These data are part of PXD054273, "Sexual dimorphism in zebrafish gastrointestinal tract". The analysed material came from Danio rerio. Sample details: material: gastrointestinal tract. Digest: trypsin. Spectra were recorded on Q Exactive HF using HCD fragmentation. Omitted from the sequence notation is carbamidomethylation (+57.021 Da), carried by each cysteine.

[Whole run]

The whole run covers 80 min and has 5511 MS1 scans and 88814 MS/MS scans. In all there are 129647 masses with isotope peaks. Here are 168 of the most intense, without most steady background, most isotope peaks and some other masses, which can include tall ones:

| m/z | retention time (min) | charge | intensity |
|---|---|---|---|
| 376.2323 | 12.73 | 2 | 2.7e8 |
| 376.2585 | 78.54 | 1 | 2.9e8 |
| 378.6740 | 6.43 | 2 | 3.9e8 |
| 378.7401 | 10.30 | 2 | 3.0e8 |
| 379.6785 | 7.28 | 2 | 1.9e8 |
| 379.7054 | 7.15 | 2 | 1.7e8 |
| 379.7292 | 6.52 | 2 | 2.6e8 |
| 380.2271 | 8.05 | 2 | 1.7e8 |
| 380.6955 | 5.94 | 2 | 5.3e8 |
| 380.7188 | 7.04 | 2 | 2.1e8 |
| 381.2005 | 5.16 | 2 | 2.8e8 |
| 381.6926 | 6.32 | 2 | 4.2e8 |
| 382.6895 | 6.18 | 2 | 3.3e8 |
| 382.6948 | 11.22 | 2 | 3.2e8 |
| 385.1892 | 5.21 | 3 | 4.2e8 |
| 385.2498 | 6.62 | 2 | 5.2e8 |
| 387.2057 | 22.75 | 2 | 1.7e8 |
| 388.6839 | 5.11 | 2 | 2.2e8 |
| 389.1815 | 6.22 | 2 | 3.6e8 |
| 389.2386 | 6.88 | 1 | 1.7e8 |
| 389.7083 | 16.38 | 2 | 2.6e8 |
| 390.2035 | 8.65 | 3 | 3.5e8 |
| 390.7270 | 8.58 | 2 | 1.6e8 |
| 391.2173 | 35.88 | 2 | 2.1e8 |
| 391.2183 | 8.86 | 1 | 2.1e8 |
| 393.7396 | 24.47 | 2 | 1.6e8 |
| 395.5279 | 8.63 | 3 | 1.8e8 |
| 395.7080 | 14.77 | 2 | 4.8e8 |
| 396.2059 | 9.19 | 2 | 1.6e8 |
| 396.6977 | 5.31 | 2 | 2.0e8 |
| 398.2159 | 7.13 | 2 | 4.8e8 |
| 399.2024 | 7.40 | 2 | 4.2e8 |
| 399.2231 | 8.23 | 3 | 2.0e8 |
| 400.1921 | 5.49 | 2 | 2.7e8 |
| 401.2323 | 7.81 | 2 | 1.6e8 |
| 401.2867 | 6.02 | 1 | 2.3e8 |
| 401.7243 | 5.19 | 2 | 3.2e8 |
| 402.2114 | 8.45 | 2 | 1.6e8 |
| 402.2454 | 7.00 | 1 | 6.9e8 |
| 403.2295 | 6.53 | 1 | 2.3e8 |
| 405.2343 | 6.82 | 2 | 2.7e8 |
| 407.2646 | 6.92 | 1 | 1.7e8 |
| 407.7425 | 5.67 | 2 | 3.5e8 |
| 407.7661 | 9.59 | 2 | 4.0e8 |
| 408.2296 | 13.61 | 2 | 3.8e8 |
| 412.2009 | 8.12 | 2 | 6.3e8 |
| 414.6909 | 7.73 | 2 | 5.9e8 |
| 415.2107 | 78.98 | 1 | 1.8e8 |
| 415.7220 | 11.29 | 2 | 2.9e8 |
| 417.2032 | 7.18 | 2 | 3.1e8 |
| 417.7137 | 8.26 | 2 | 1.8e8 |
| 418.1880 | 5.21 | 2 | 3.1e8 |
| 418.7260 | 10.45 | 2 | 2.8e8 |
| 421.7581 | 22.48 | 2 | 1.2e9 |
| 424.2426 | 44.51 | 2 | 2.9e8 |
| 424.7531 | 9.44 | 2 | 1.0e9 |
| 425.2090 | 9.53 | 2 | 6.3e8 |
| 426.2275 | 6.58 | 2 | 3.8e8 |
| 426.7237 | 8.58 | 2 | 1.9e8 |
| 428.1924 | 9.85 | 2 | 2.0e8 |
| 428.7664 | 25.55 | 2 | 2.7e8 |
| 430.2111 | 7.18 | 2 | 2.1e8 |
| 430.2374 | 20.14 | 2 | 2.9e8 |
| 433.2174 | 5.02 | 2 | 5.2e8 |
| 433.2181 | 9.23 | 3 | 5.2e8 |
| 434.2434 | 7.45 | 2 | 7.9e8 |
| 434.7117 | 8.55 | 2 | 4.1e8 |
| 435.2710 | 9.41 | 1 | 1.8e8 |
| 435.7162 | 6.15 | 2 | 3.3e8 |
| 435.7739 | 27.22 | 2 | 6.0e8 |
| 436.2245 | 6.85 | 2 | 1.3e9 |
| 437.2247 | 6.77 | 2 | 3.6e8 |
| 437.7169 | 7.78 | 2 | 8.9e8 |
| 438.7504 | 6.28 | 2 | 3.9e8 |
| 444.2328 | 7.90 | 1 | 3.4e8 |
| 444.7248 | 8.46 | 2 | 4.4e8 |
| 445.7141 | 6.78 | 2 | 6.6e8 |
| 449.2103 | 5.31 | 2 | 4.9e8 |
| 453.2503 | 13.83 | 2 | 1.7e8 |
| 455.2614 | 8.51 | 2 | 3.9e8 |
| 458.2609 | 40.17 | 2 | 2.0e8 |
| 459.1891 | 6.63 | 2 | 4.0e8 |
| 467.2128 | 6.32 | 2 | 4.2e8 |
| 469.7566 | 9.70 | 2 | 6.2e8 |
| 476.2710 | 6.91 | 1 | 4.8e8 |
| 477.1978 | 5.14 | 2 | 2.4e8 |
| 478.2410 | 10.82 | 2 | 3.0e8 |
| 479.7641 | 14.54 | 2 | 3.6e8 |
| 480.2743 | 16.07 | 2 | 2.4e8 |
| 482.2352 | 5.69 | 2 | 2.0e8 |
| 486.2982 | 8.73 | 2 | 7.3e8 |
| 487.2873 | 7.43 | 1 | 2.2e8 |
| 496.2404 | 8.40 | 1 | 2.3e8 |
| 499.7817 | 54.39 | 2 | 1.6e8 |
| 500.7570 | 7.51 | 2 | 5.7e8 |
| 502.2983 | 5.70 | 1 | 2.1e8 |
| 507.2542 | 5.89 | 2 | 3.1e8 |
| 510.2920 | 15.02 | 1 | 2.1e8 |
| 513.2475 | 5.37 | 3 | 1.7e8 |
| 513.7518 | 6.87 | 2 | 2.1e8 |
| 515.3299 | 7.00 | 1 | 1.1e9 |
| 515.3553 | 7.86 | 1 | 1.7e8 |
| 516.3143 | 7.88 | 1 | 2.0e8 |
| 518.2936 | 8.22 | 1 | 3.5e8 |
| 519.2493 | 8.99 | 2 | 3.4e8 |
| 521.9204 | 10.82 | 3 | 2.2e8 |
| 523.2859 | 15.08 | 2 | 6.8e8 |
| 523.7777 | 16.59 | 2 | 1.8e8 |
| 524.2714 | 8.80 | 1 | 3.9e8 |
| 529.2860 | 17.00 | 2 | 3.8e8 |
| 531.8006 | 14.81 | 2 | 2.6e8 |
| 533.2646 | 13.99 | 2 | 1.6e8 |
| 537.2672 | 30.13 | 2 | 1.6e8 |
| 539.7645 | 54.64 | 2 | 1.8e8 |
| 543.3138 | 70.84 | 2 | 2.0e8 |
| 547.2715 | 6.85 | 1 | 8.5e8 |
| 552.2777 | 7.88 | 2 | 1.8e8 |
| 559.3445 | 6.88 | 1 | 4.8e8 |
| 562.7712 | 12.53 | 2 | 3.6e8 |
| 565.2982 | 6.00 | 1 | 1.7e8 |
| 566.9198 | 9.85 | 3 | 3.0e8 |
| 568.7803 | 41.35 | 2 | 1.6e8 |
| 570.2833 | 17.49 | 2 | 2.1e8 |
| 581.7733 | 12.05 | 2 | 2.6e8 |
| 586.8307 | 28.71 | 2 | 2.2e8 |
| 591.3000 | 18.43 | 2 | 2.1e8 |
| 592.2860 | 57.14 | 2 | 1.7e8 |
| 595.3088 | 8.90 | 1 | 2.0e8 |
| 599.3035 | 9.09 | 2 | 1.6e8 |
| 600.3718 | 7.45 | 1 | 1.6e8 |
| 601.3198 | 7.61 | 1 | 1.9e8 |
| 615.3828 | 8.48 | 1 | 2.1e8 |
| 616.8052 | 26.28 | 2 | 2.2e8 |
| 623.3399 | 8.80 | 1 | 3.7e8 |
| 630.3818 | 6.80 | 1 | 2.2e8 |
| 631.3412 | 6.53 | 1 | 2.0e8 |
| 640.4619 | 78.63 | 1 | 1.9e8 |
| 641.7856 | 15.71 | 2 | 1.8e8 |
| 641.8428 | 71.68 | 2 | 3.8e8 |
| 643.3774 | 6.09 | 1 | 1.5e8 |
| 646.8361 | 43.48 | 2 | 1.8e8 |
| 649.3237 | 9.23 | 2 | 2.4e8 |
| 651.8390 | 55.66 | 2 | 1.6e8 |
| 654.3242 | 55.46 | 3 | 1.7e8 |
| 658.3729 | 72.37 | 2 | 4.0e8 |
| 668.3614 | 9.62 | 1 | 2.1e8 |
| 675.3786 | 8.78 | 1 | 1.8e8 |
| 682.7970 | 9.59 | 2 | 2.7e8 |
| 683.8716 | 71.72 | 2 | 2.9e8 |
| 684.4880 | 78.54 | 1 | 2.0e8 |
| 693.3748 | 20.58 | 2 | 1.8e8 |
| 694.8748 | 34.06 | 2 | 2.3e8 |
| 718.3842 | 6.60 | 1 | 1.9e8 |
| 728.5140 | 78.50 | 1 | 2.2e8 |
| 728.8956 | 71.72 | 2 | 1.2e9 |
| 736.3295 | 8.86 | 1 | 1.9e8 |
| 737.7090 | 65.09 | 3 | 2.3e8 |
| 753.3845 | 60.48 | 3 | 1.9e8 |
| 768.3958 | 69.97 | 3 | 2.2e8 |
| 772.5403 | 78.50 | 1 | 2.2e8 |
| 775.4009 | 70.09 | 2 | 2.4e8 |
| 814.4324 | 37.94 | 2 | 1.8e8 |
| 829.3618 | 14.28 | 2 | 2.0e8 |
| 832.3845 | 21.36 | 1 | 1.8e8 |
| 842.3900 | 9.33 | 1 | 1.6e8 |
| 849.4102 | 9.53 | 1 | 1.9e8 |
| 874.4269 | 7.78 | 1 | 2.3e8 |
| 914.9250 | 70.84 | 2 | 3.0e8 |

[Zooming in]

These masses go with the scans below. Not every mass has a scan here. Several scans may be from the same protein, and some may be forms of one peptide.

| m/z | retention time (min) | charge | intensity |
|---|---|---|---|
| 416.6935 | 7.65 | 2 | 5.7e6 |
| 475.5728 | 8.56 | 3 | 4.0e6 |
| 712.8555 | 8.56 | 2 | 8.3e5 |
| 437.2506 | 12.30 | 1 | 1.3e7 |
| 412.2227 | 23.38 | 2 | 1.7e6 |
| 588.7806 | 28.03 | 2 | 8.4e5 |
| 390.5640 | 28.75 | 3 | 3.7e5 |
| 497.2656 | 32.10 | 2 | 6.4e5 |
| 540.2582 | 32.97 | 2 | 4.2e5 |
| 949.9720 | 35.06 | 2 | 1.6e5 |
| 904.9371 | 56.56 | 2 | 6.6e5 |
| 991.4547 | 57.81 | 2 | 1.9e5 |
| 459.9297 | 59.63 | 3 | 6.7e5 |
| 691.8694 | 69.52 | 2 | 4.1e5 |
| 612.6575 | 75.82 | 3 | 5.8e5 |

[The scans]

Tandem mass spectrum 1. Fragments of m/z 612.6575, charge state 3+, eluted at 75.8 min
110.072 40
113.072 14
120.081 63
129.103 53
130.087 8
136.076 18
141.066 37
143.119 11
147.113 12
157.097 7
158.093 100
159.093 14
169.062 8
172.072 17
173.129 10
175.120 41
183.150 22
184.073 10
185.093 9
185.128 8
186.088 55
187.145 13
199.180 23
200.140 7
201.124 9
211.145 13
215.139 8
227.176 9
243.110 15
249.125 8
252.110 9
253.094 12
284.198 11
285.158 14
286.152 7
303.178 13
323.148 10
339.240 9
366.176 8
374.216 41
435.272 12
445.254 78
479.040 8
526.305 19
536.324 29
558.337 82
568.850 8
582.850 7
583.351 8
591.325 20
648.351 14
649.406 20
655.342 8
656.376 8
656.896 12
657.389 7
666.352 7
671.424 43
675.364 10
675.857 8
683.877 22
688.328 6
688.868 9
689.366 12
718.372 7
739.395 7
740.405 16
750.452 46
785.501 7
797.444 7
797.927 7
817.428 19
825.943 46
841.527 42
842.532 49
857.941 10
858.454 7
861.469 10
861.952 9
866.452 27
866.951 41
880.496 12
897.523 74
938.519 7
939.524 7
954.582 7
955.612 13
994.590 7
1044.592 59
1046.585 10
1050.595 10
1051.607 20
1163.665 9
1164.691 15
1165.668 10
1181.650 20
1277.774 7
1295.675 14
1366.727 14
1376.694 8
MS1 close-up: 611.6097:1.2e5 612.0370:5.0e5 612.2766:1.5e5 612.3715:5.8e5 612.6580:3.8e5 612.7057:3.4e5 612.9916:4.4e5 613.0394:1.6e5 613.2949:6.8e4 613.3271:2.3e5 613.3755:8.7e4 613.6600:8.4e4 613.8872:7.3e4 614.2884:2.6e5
Likeliest peptide: NAGNIANHFFTLTFLR (confidence 99%)
Protein: UDP-N-acetylhexosamine pyrophosphorylase (uap1, A0A0R4INK2)
Identified fragments: 110.072 [immonium H] | 120.081 [immonium F] | 158.093 [a2] | 169.062 [b2-NH3] | 172.072 [internal-GN] | 175.120 [y1] | 185.128 [internal-IA] | 186.088 [b2] | 187.145 [internal-TL-CO] | 215.139 [internal-TL] | 243.110 [b3] | 249.125 [internal-FT] | 252.110 [internal-NH] | 285.158 [internal-GNI] | 323.148 [internal-ANH] | 435.272 [y3] | 536.324 [y4] | 591.325 [y9++] | 648.351 [y10++] | 649.406 [y5] | 675.364 [y11-NH3++] | 683.877 [y11++] | 740.405 [y12++] | 750.452 [y6] | 797.444 [y13++] | 817.428 [y14-NH3++] | 825.943 [y14++] | 861.469 [y15++] | 880.496 [y7-NH3] | 897.523 [y7] | 1044.592 [y8] | 1181.650 [y9] | 1295.675 [y10] | 1366.727 [y11]

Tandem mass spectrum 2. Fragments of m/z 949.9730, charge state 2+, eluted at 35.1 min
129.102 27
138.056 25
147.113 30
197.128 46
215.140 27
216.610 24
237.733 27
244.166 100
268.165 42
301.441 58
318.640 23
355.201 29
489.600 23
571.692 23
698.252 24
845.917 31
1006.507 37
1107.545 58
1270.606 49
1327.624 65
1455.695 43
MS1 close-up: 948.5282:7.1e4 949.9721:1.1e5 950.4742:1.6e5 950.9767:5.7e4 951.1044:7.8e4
Likeliest peptide: LTASAQGYTSDSSSVTVPK (confidence 90%)
Protein: Carboxypeptidase D isoform X1 (cpda, A0ACD6B5H7)
Identified fragments: 129.102 [y1-H2O] | 147.113 [y1] | 197.128 [b2-H2O] | 215.140 [b2] | 244.166 [y2] | 268.165 [b3-H2O] | 355.201 [b4-H2O] | 1006.507 [y10] | 1107.545 [y11] | 1270.606 [y12] | 1327.624 [y13] | 1455.695 [y14]

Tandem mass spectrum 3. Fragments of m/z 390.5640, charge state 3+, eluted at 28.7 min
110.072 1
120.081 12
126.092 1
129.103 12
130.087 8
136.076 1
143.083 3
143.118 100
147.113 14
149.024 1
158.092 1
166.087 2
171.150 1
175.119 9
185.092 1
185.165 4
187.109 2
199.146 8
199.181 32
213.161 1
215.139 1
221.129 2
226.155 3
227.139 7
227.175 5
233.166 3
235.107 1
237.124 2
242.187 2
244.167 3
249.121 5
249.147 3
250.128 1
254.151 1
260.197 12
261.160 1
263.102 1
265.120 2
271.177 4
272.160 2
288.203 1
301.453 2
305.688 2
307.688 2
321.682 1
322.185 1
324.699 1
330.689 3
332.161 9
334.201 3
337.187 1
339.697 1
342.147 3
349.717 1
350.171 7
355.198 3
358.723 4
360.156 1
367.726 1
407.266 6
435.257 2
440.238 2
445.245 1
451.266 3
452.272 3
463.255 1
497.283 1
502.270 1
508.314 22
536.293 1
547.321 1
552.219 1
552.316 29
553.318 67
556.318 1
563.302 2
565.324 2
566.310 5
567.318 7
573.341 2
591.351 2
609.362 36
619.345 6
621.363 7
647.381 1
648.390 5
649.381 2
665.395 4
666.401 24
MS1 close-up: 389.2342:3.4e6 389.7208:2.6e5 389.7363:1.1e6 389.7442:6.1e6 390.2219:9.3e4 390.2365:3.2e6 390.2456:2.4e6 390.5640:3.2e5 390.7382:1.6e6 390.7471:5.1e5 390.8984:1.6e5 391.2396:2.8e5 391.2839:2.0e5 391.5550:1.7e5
Likeliest peptide: LKDFLLQHR (confidence 90%)
Protein: Syntaxin-18 (stx18, Q4VBI7)
Identified fragments: 110.072 [immonium H] | 120.081 [immonium F] | 158.092 [y1-NH3] | 175.119 [y1] | 242.187 [b2] | 440.238 [y3] | 536.293 [y4-NH3] | 553.318 [y4] | 649.381 [y5-NH3] | 666.401 [y5]

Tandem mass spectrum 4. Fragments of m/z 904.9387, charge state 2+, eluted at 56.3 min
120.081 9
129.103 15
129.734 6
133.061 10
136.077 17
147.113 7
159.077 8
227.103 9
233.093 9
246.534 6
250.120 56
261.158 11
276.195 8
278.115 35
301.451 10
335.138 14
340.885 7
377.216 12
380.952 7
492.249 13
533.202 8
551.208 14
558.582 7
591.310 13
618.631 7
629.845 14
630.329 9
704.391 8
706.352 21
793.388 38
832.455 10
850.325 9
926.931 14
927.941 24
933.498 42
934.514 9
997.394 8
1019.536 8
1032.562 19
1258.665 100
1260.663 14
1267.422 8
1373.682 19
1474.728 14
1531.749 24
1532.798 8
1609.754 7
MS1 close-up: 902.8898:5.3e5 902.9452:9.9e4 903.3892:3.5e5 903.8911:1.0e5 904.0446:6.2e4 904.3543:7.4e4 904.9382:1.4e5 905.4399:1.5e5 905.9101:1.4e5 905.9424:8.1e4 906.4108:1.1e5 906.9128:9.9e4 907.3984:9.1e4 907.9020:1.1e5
Likeliest peptide: NYGTDPEVTQLVDTTR (confidence 99%)
Protein: Carboxypeptidase D isoform X1 (cpda, A0ACD6B5H7)
Identified fragments: 136.077 [immonium Y] | 159.077 [internal-GT] | 227.103 [internal-PE] | 250.120 [a2] | 278.115 [b2] | 335.138 [b3] | 377.216 [y3] | 492.249 [y4] | 533.202 [b5-H2O] | 551.208 [b5] | 591.310 [y5] | 629.845 [y11++] | 704.391 [y6] | 832.455 [y7] | 933.498 [y8] | 1032.562 [y9] | 1258.665 [y11] | 1373.682 [y12] | 1474.728 [y13] | 1531.749 [y14]

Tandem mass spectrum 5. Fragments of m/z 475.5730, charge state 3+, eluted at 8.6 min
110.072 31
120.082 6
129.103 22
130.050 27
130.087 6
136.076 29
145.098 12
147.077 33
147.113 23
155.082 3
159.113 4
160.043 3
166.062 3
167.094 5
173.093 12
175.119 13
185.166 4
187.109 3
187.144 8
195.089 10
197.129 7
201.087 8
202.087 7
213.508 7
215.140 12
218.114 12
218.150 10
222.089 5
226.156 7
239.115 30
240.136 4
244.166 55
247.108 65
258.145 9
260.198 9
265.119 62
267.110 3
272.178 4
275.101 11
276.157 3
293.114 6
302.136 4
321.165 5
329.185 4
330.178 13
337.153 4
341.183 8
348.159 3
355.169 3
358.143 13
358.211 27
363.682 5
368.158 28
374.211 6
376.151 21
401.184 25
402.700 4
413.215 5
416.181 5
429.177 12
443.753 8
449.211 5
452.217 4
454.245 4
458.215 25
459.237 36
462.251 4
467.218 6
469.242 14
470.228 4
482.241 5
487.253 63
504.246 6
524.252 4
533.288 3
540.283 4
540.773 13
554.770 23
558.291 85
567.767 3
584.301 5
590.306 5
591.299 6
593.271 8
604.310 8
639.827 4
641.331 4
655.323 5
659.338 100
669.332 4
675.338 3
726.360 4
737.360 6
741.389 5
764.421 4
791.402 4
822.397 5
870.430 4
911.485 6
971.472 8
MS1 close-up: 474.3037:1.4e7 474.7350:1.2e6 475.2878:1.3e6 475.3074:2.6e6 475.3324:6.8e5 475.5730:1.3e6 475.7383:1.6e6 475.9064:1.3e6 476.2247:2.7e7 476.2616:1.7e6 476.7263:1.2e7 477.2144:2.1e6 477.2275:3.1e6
Likeliest peptide: THEPQLQHHVAQ (confidence 99%)
Protein: UDP-N-acetylhexosamine pyrophosphorylase (uap1, A0A0R4INK2)
Identified fragments: 110.072 [immonium H] | 130.050 [y1-NH3] | 147.077 [y1] | 201.087 [y2-NH3] | 218.114 [y2] | 239.115 [b2] | 368.158 [b3] | 454.245 [y4] | 554.770 [b9++] | 591.299 [y5] | 593.271 [b5] | 639.827 [b11++] | 971.472 [b8]

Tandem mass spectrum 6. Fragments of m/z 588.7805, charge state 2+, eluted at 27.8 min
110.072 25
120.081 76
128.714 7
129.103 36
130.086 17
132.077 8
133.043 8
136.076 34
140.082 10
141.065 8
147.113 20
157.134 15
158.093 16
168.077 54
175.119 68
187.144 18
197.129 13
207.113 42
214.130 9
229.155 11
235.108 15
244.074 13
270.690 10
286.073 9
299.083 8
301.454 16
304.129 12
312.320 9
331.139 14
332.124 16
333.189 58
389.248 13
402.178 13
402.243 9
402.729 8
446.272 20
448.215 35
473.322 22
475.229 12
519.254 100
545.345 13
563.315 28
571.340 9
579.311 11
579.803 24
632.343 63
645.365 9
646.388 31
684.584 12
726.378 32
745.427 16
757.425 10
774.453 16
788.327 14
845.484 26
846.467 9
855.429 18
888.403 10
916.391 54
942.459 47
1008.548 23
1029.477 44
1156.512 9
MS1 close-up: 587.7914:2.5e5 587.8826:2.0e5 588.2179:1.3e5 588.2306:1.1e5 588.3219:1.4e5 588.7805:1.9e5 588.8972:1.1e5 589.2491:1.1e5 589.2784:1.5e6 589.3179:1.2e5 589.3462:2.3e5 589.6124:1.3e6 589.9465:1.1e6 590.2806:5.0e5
Likeliest peptide: FSSEYSSITR (confidence 99%)
Protein: Carboxypeptidase D isoform X1 (cpda, A0ACD6B5H7)
Identified fragments: 120.081 [immonium F] | 136.076 [immonium Y] | 158.093 [y1-NH3] | 175.119 [y1] | 207.113 [a2] | 235.108 [b2] | 304.129 [b3-H2O] | 389.248 [y3] | 563.315 [y5] | 726.378 [y6] | 855.429 [y7] | 942.459 [y8] | 1029.477 [y9]

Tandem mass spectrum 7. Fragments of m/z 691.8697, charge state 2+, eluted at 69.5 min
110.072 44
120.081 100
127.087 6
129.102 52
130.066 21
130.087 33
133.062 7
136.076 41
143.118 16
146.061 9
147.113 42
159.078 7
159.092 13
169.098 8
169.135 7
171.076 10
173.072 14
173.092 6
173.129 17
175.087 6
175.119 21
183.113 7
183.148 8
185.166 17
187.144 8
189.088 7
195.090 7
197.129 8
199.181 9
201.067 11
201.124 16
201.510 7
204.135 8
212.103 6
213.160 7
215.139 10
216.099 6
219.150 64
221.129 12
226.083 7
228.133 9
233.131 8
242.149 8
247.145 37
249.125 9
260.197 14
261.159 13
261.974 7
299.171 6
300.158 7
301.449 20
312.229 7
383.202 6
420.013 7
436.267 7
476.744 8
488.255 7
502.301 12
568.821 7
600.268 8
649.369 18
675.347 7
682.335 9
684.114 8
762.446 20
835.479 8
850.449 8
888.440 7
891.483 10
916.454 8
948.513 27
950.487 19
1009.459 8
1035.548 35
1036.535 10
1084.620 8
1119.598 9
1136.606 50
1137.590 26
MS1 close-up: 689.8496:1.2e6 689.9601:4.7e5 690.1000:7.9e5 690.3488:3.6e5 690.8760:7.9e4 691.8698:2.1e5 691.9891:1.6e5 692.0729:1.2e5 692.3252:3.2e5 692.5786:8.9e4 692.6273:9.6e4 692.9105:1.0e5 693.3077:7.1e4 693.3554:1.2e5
Likeliest peptide: VFTSGELFNQLK (confidence 99%)
Protein: E3 SUMO-protein ligase PIAS4-A (pias4a, F1R4C4)
Identified fragments: 120.081 [immonium F] | 129.102 [y1-H2O] | 130.087 [y1-NH3] | 147.113 [y1] | 219.150 [a2] | 247.145 [b2] | 260.197 [y2] | 300.158 [internal-GEL] | 502.301 [y4] | 649.369 [y5] | 762.446 [y6] | 948.513 [y8] | 1035.548 [y9] | 1136.606 [y10]

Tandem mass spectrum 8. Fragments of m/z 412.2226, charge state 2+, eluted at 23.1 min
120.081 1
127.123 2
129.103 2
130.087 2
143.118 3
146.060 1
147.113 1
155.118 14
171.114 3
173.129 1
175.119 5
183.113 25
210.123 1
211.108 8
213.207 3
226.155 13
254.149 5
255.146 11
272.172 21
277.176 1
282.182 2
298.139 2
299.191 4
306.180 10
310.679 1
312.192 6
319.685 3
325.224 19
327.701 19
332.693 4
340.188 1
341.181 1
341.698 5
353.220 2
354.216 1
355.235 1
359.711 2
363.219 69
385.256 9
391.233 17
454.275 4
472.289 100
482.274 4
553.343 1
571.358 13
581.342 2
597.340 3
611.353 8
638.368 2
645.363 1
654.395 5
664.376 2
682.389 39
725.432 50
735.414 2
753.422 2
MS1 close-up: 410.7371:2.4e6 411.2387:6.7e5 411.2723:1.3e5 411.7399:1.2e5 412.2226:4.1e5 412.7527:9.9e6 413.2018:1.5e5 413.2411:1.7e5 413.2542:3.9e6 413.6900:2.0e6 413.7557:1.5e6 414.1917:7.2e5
Likeliest peptide: no confident match

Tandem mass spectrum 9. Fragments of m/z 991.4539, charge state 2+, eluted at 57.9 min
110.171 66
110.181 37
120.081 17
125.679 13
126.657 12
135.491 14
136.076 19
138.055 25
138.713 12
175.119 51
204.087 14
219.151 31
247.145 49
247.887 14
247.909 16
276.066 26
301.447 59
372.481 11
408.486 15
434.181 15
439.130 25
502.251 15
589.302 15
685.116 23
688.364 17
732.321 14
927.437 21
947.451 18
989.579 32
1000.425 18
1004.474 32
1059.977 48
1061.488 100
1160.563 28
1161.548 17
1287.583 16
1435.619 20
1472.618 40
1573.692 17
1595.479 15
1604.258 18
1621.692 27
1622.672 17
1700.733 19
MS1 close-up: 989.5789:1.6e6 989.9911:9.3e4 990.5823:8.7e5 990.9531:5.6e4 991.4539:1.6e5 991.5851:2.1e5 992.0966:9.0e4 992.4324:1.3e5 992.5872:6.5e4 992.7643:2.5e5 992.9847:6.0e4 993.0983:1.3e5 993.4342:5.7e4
Likeliest peptide: VFIGEDCVGGGSDVEGLDR selected as M+1 (confidence 99%)
Protein: Glrx protein (glrx, Q5XJ42)
Identified fragments: 120.081 [immonium F] | 175.119 [y1] | 219.151 [a2] | 247.145 [b2] | 589.302 [y5] | 688.364 [y6] | 947.451 [y9] | 1004.474 [y10] | 1061.488 [y11] | 1160.563 [y12] | 1435.619 [y14] | 1621.692 [y16]

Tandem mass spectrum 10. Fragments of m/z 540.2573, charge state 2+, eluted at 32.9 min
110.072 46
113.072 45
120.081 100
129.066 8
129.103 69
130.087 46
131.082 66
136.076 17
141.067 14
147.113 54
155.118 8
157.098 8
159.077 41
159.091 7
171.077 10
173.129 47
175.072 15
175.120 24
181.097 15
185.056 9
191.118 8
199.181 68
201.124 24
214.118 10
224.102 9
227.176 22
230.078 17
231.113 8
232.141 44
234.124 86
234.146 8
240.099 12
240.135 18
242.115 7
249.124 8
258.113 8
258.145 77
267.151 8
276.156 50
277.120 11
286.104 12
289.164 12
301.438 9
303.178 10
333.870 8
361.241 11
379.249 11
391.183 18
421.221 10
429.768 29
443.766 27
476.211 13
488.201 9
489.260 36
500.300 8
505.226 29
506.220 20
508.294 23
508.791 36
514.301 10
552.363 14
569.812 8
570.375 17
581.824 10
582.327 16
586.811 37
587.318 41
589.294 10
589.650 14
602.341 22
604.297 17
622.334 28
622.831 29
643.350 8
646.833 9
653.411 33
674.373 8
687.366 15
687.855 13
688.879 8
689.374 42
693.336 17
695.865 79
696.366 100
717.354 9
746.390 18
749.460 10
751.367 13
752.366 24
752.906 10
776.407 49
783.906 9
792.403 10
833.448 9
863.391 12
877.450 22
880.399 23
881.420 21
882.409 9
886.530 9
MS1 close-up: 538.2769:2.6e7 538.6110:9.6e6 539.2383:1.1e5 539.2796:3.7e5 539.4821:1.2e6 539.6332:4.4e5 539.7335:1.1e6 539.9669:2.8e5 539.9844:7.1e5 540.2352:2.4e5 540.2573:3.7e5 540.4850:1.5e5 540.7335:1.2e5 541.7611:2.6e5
Likeliest peptide: DSTSSLWQR (confidence 90%)
Protein: Apolipoprotein C-IV (apoc4, B3DFS8)
Identified fragments: 159.091 [immonium W] | 175.072 [a2] | 175.120 [y1] | 185.056 [b2-H2O] | 286.104 [b3-H2O] | 303.178 [y2] | 489.260 [y3] | 602.341 [y4] | 689.374 [y5] | 776.407 [y6] | 877.450 [y7]

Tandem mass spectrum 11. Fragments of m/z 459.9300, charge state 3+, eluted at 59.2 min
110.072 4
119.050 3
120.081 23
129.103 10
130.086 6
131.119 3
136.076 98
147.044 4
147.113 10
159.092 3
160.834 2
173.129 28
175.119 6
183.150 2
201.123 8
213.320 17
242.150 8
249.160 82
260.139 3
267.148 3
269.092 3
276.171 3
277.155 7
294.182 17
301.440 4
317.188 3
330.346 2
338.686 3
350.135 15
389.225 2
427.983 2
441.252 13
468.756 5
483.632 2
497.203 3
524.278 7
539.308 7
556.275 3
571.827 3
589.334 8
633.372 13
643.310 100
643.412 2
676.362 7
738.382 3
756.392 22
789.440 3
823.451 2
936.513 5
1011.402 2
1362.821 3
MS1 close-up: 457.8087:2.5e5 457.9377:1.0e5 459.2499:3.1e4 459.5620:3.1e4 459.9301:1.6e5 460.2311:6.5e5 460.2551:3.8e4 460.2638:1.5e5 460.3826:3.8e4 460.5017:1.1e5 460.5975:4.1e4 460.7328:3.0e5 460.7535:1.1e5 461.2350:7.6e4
Likeliest peptide: SLLQFIHQVHR (confidence 99%)
Protein: Carboxypeptidase D isoform X1 (cpda, A0ACD6B5H7)
Identified fragments: 110.072 [immonium H] | 120.081 [immonium F] | 173.129 [a2] | 175.119 [y1] | 201.123 [b2] | 338.686 [y5++] | 468.756 [y7++] | 524.278 [y8-NH3++] | 539.308 [y4] | 589.334 [b5] | 676.362 [y5] | 789.440 [y6] | 936.513 [y7]

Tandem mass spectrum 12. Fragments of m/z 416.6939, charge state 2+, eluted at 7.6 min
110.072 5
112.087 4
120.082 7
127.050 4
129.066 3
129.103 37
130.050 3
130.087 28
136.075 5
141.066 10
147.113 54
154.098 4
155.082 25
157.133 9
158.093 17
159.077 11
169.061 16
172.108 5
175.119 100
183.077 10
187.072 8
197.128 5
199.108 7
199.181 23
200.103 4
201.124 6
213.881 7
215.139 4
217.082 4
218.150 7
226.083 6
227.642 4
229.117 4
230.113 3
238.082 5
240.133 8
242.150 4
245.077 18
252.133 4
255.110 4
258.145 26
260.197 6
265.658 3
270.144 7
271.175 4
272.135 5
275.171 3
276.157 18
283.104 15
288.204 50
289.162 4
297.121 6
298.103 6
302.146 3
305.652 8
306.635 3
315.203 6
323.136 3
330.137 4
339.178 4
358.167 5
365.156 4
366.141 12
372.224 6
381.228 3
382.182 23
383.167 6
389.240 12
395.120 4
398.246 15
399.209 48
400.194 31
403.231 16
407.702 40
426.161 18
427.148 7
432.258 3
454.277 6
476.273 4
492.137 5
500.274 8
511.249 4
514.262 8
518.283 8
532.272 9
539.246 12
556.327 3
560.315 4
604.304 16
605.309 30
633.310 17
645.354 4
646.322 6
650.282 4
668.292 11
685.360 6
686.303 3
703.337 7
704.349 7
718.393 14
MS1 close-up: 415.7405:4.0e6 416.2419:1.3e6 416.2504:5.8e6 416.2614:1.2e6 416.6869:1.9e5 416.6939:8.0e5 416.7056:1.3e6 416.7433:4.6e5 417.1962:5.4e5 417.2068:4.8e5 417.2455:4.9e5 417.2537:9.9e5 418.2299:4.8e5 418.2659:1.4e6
Likeliest peptide: EGNEDIR (confidence 99%)
Protein: Syntaxin-18 (stx18, Q4VBI7)
Identified fragments: 112.087 [immonium R-NH3] | 158.093 [y1-NH3] | 159.077 [a2] | 169.061 [b2-H2O] | 175.119 [y1] | 187.072 [b2] | 271.175 [y2-NH3] | 283.104 [b3-H2O] | 288.204 [y2] | 403.231 [y3] | 514.262 [y4-H2O] | 532.272 [y4] | 646.322 [y5] | 703.337 [y6]
Probable second peptide in the scan: QADEIEK (2+), giving 147.113 [y1] | 200.103 [b2] | 276.157 [y2] | 389.240 [y3] | 518.283 [y4] | 633.310 [y5] | 686.303 [b6] | 704.349 [y6]

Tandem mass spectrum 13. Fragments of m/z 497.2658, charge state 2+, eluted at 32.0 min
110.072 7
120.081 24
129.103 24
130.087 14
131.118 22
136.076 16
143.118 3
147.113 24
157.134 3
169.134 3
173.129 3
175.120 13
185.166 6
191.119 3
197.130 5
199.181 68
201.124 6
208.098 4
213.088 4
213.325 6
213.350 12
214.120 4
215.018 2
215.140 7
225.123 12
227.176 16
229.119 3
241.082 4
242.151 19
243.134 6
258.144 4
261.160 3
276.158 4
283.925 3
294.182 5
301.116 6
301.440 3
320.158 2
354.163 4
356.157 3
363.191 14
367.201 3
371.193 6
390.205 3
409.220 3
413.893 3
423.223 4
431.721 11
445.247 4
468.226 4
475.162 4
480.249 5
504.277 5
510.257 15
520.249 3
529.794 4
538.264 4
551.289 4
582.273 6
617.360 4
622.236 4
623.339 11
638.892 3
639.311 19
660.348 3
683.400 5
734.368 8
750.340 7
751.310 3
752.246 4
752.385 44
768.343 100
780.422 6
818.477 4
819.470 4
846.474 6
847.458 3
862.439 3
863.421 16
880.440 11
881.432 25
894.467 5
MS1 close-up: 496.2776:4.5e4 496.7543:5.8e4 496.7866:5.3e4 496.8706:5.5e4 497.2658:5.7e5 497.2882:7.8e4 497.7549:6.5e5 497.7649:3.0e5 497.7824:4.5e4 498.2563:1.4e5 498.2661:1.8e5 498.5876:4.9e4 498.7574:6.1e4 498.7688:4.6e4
Likeliest peptide: LQEIFSEK (confidence 95%) or IQEIFESK (confidence 5%)
More than one peptide fits the precursor and some of the fragments.
Protein: Syntaxin-18 (stx18, Q4VBI7)
Identified fragments for the first candidate: 120.081 [immonium F] | 129.103 [y1-H2O] | 130.087 [y1-NH3] | 147.113 [y1] | 225.123 [b2-NH3] | 242.151 [b2] | 258.144 [y2-H2O] | 276.158 [y2] | 354.163 [b3-NH3] | 363.191 [y3] | 371.193 [b3] | 390.205 [internal-EIF] | 431.721 [y7-H2O++] | 510.257 [y4] | 623.339 [y5] | 734.368 [y6-H2O] | 752.385 [y6] | 862.439 [y7-H2O] | 863.421 [y7-NH3] | 880.440 [y7]

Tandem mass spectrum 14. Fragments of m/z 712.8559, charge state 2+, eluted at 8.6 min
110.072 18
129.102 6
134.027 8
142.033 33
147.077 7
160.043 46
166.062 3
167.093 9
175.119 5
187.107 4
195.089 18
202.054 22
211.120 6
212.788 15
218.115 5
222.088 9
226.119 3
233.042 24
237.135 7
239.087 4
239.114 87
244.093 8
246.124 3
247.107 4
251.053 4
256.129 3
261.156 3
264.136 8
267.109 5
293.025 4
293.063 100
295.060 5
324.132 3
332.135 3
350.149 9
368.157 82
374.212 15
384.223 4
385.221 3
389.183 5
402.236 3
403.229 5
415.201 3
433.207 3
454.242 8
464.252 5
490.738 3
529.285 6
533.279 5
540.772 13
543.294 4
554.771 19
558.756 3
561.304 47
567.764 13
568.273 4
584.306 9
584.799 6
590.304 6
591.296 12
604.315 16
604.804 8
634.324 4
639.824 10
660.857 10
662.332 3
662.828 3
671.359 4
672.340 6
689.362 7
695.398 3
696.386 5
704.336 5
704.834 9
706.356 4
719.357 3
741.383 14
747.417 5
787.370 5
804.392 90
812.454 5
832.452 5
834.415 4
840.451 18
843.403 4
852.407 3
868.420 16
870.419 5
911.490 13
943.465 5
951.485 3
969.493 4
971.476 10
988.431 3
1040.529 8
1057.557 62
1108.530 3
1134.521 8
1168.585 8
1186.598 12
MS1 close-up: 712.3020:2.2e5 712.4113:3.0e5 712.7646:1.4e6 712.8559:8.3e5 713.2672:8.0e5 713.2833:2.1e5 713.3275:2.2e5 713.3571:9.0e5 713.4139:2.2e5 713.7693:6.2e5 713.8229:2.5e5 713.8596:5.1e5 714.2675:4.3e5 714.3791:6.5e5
Same neutral mass as scan 5, in a different charge state and at about the same time. Shared peaks include scan 5's b3, b8, b9++, b11++, y1, y2, y4 and y5.
Likeliest peptide: THEPQLQHHVAQ (confidence 99%)
Protein: UDP-N-acetylhexosamine pyrophosphorylase (uap1, A0A0R4INK2)
Identified fragments: 110.072 [immonium H] | 147.077 [y1] | 211.120 [a2] | 218.115 [y2] | 239.114 [b2] | 350.149 [b3-H2O] | 368.157 [b3] | 454.242 [y4] | 529.285 [y9++] | 554.771 [b9++] | 584.799 [y10-H2O++] | 591.296 [y5] | 639.824 [b11++] | 662.332 [y11++] | 704.336 [prec-NH3++] | 704.834 [prec-NH3++ 13C] | 706.356 [b6] | 719.357 [y6] | 741.383 [internal-PQLQHH] | 832.452 [y7] | 834.415 [b7] | 971.476 [b8] | 1040.529 [y9-NH3] | 1057.557 [y9] | 1108.530 [b9] | 1168.585 [y10-H2O] | 1186.598 [y10]

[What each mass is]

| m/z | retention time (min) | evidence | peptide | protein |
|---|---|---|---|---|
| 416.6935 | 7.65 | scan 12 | EGNEDIR | stx18 |
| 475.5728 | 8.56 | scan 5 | THEPQLQHHVAQ | uap1 |
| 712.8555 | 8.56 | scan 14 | THEPQLQHHVAQ | uap1 |
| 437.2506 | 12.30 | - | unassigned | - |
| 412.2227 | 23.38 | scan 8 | unassigned | - |
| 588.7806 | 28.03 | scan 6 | FSSEYSSITR | cpda |
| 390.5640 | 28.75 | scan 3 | LKDFLLQHR | stx18 |
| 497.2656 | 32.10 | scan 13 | LQEIFSEK | stx18 |
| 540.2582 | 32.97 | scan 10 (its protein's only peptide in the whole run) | DSTSSLWQR | apoc4 (rests on one peptide) |
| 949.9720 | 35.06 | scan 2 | LTASAQGYTSDSSSVTVPK | cpda |
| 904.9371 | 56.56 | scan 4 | NYGTDPEVTQLVDTTR | cpda |
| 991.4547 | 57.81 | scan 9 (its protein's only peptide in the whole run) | VFIGEDCVGGGSDVEGLDR selected as M+1 | glrx (rests on one peptide) |
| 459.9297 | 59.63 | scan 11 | SLLQFIHQVHR | cpda |
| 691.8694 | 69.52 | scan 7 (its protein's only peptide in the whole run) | VFTSGELFNQLK | pias4a (rests on one peptide) |
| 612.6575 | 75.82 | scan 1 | NAGNIANHFFTLTFLR | uap1 |

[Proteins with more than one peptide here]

- Scans 1, 5 and 14: 2 peptides of UDP-N-acetylhexosamine pyrophosphorylase (uap1, A0A0R4INK2). These scans cover residues 323-338 and 343-354 of its 518 residues.
- Scans 2, 4, 6 and 11: 4 peptides of Carboxypeptidase D isoform X1 (cpda, A0ACD6B5H7). These scans cover residues 487-496, 555-570, 756-766 and 814-832 of its 1350 residues.
- Scans 3, 12 and 13: 3 peptides of Syntaxin-18 (stx18, Q4VBI7). These scans cover residues 62-70, 245-252 and 276-282 of its 314 residues.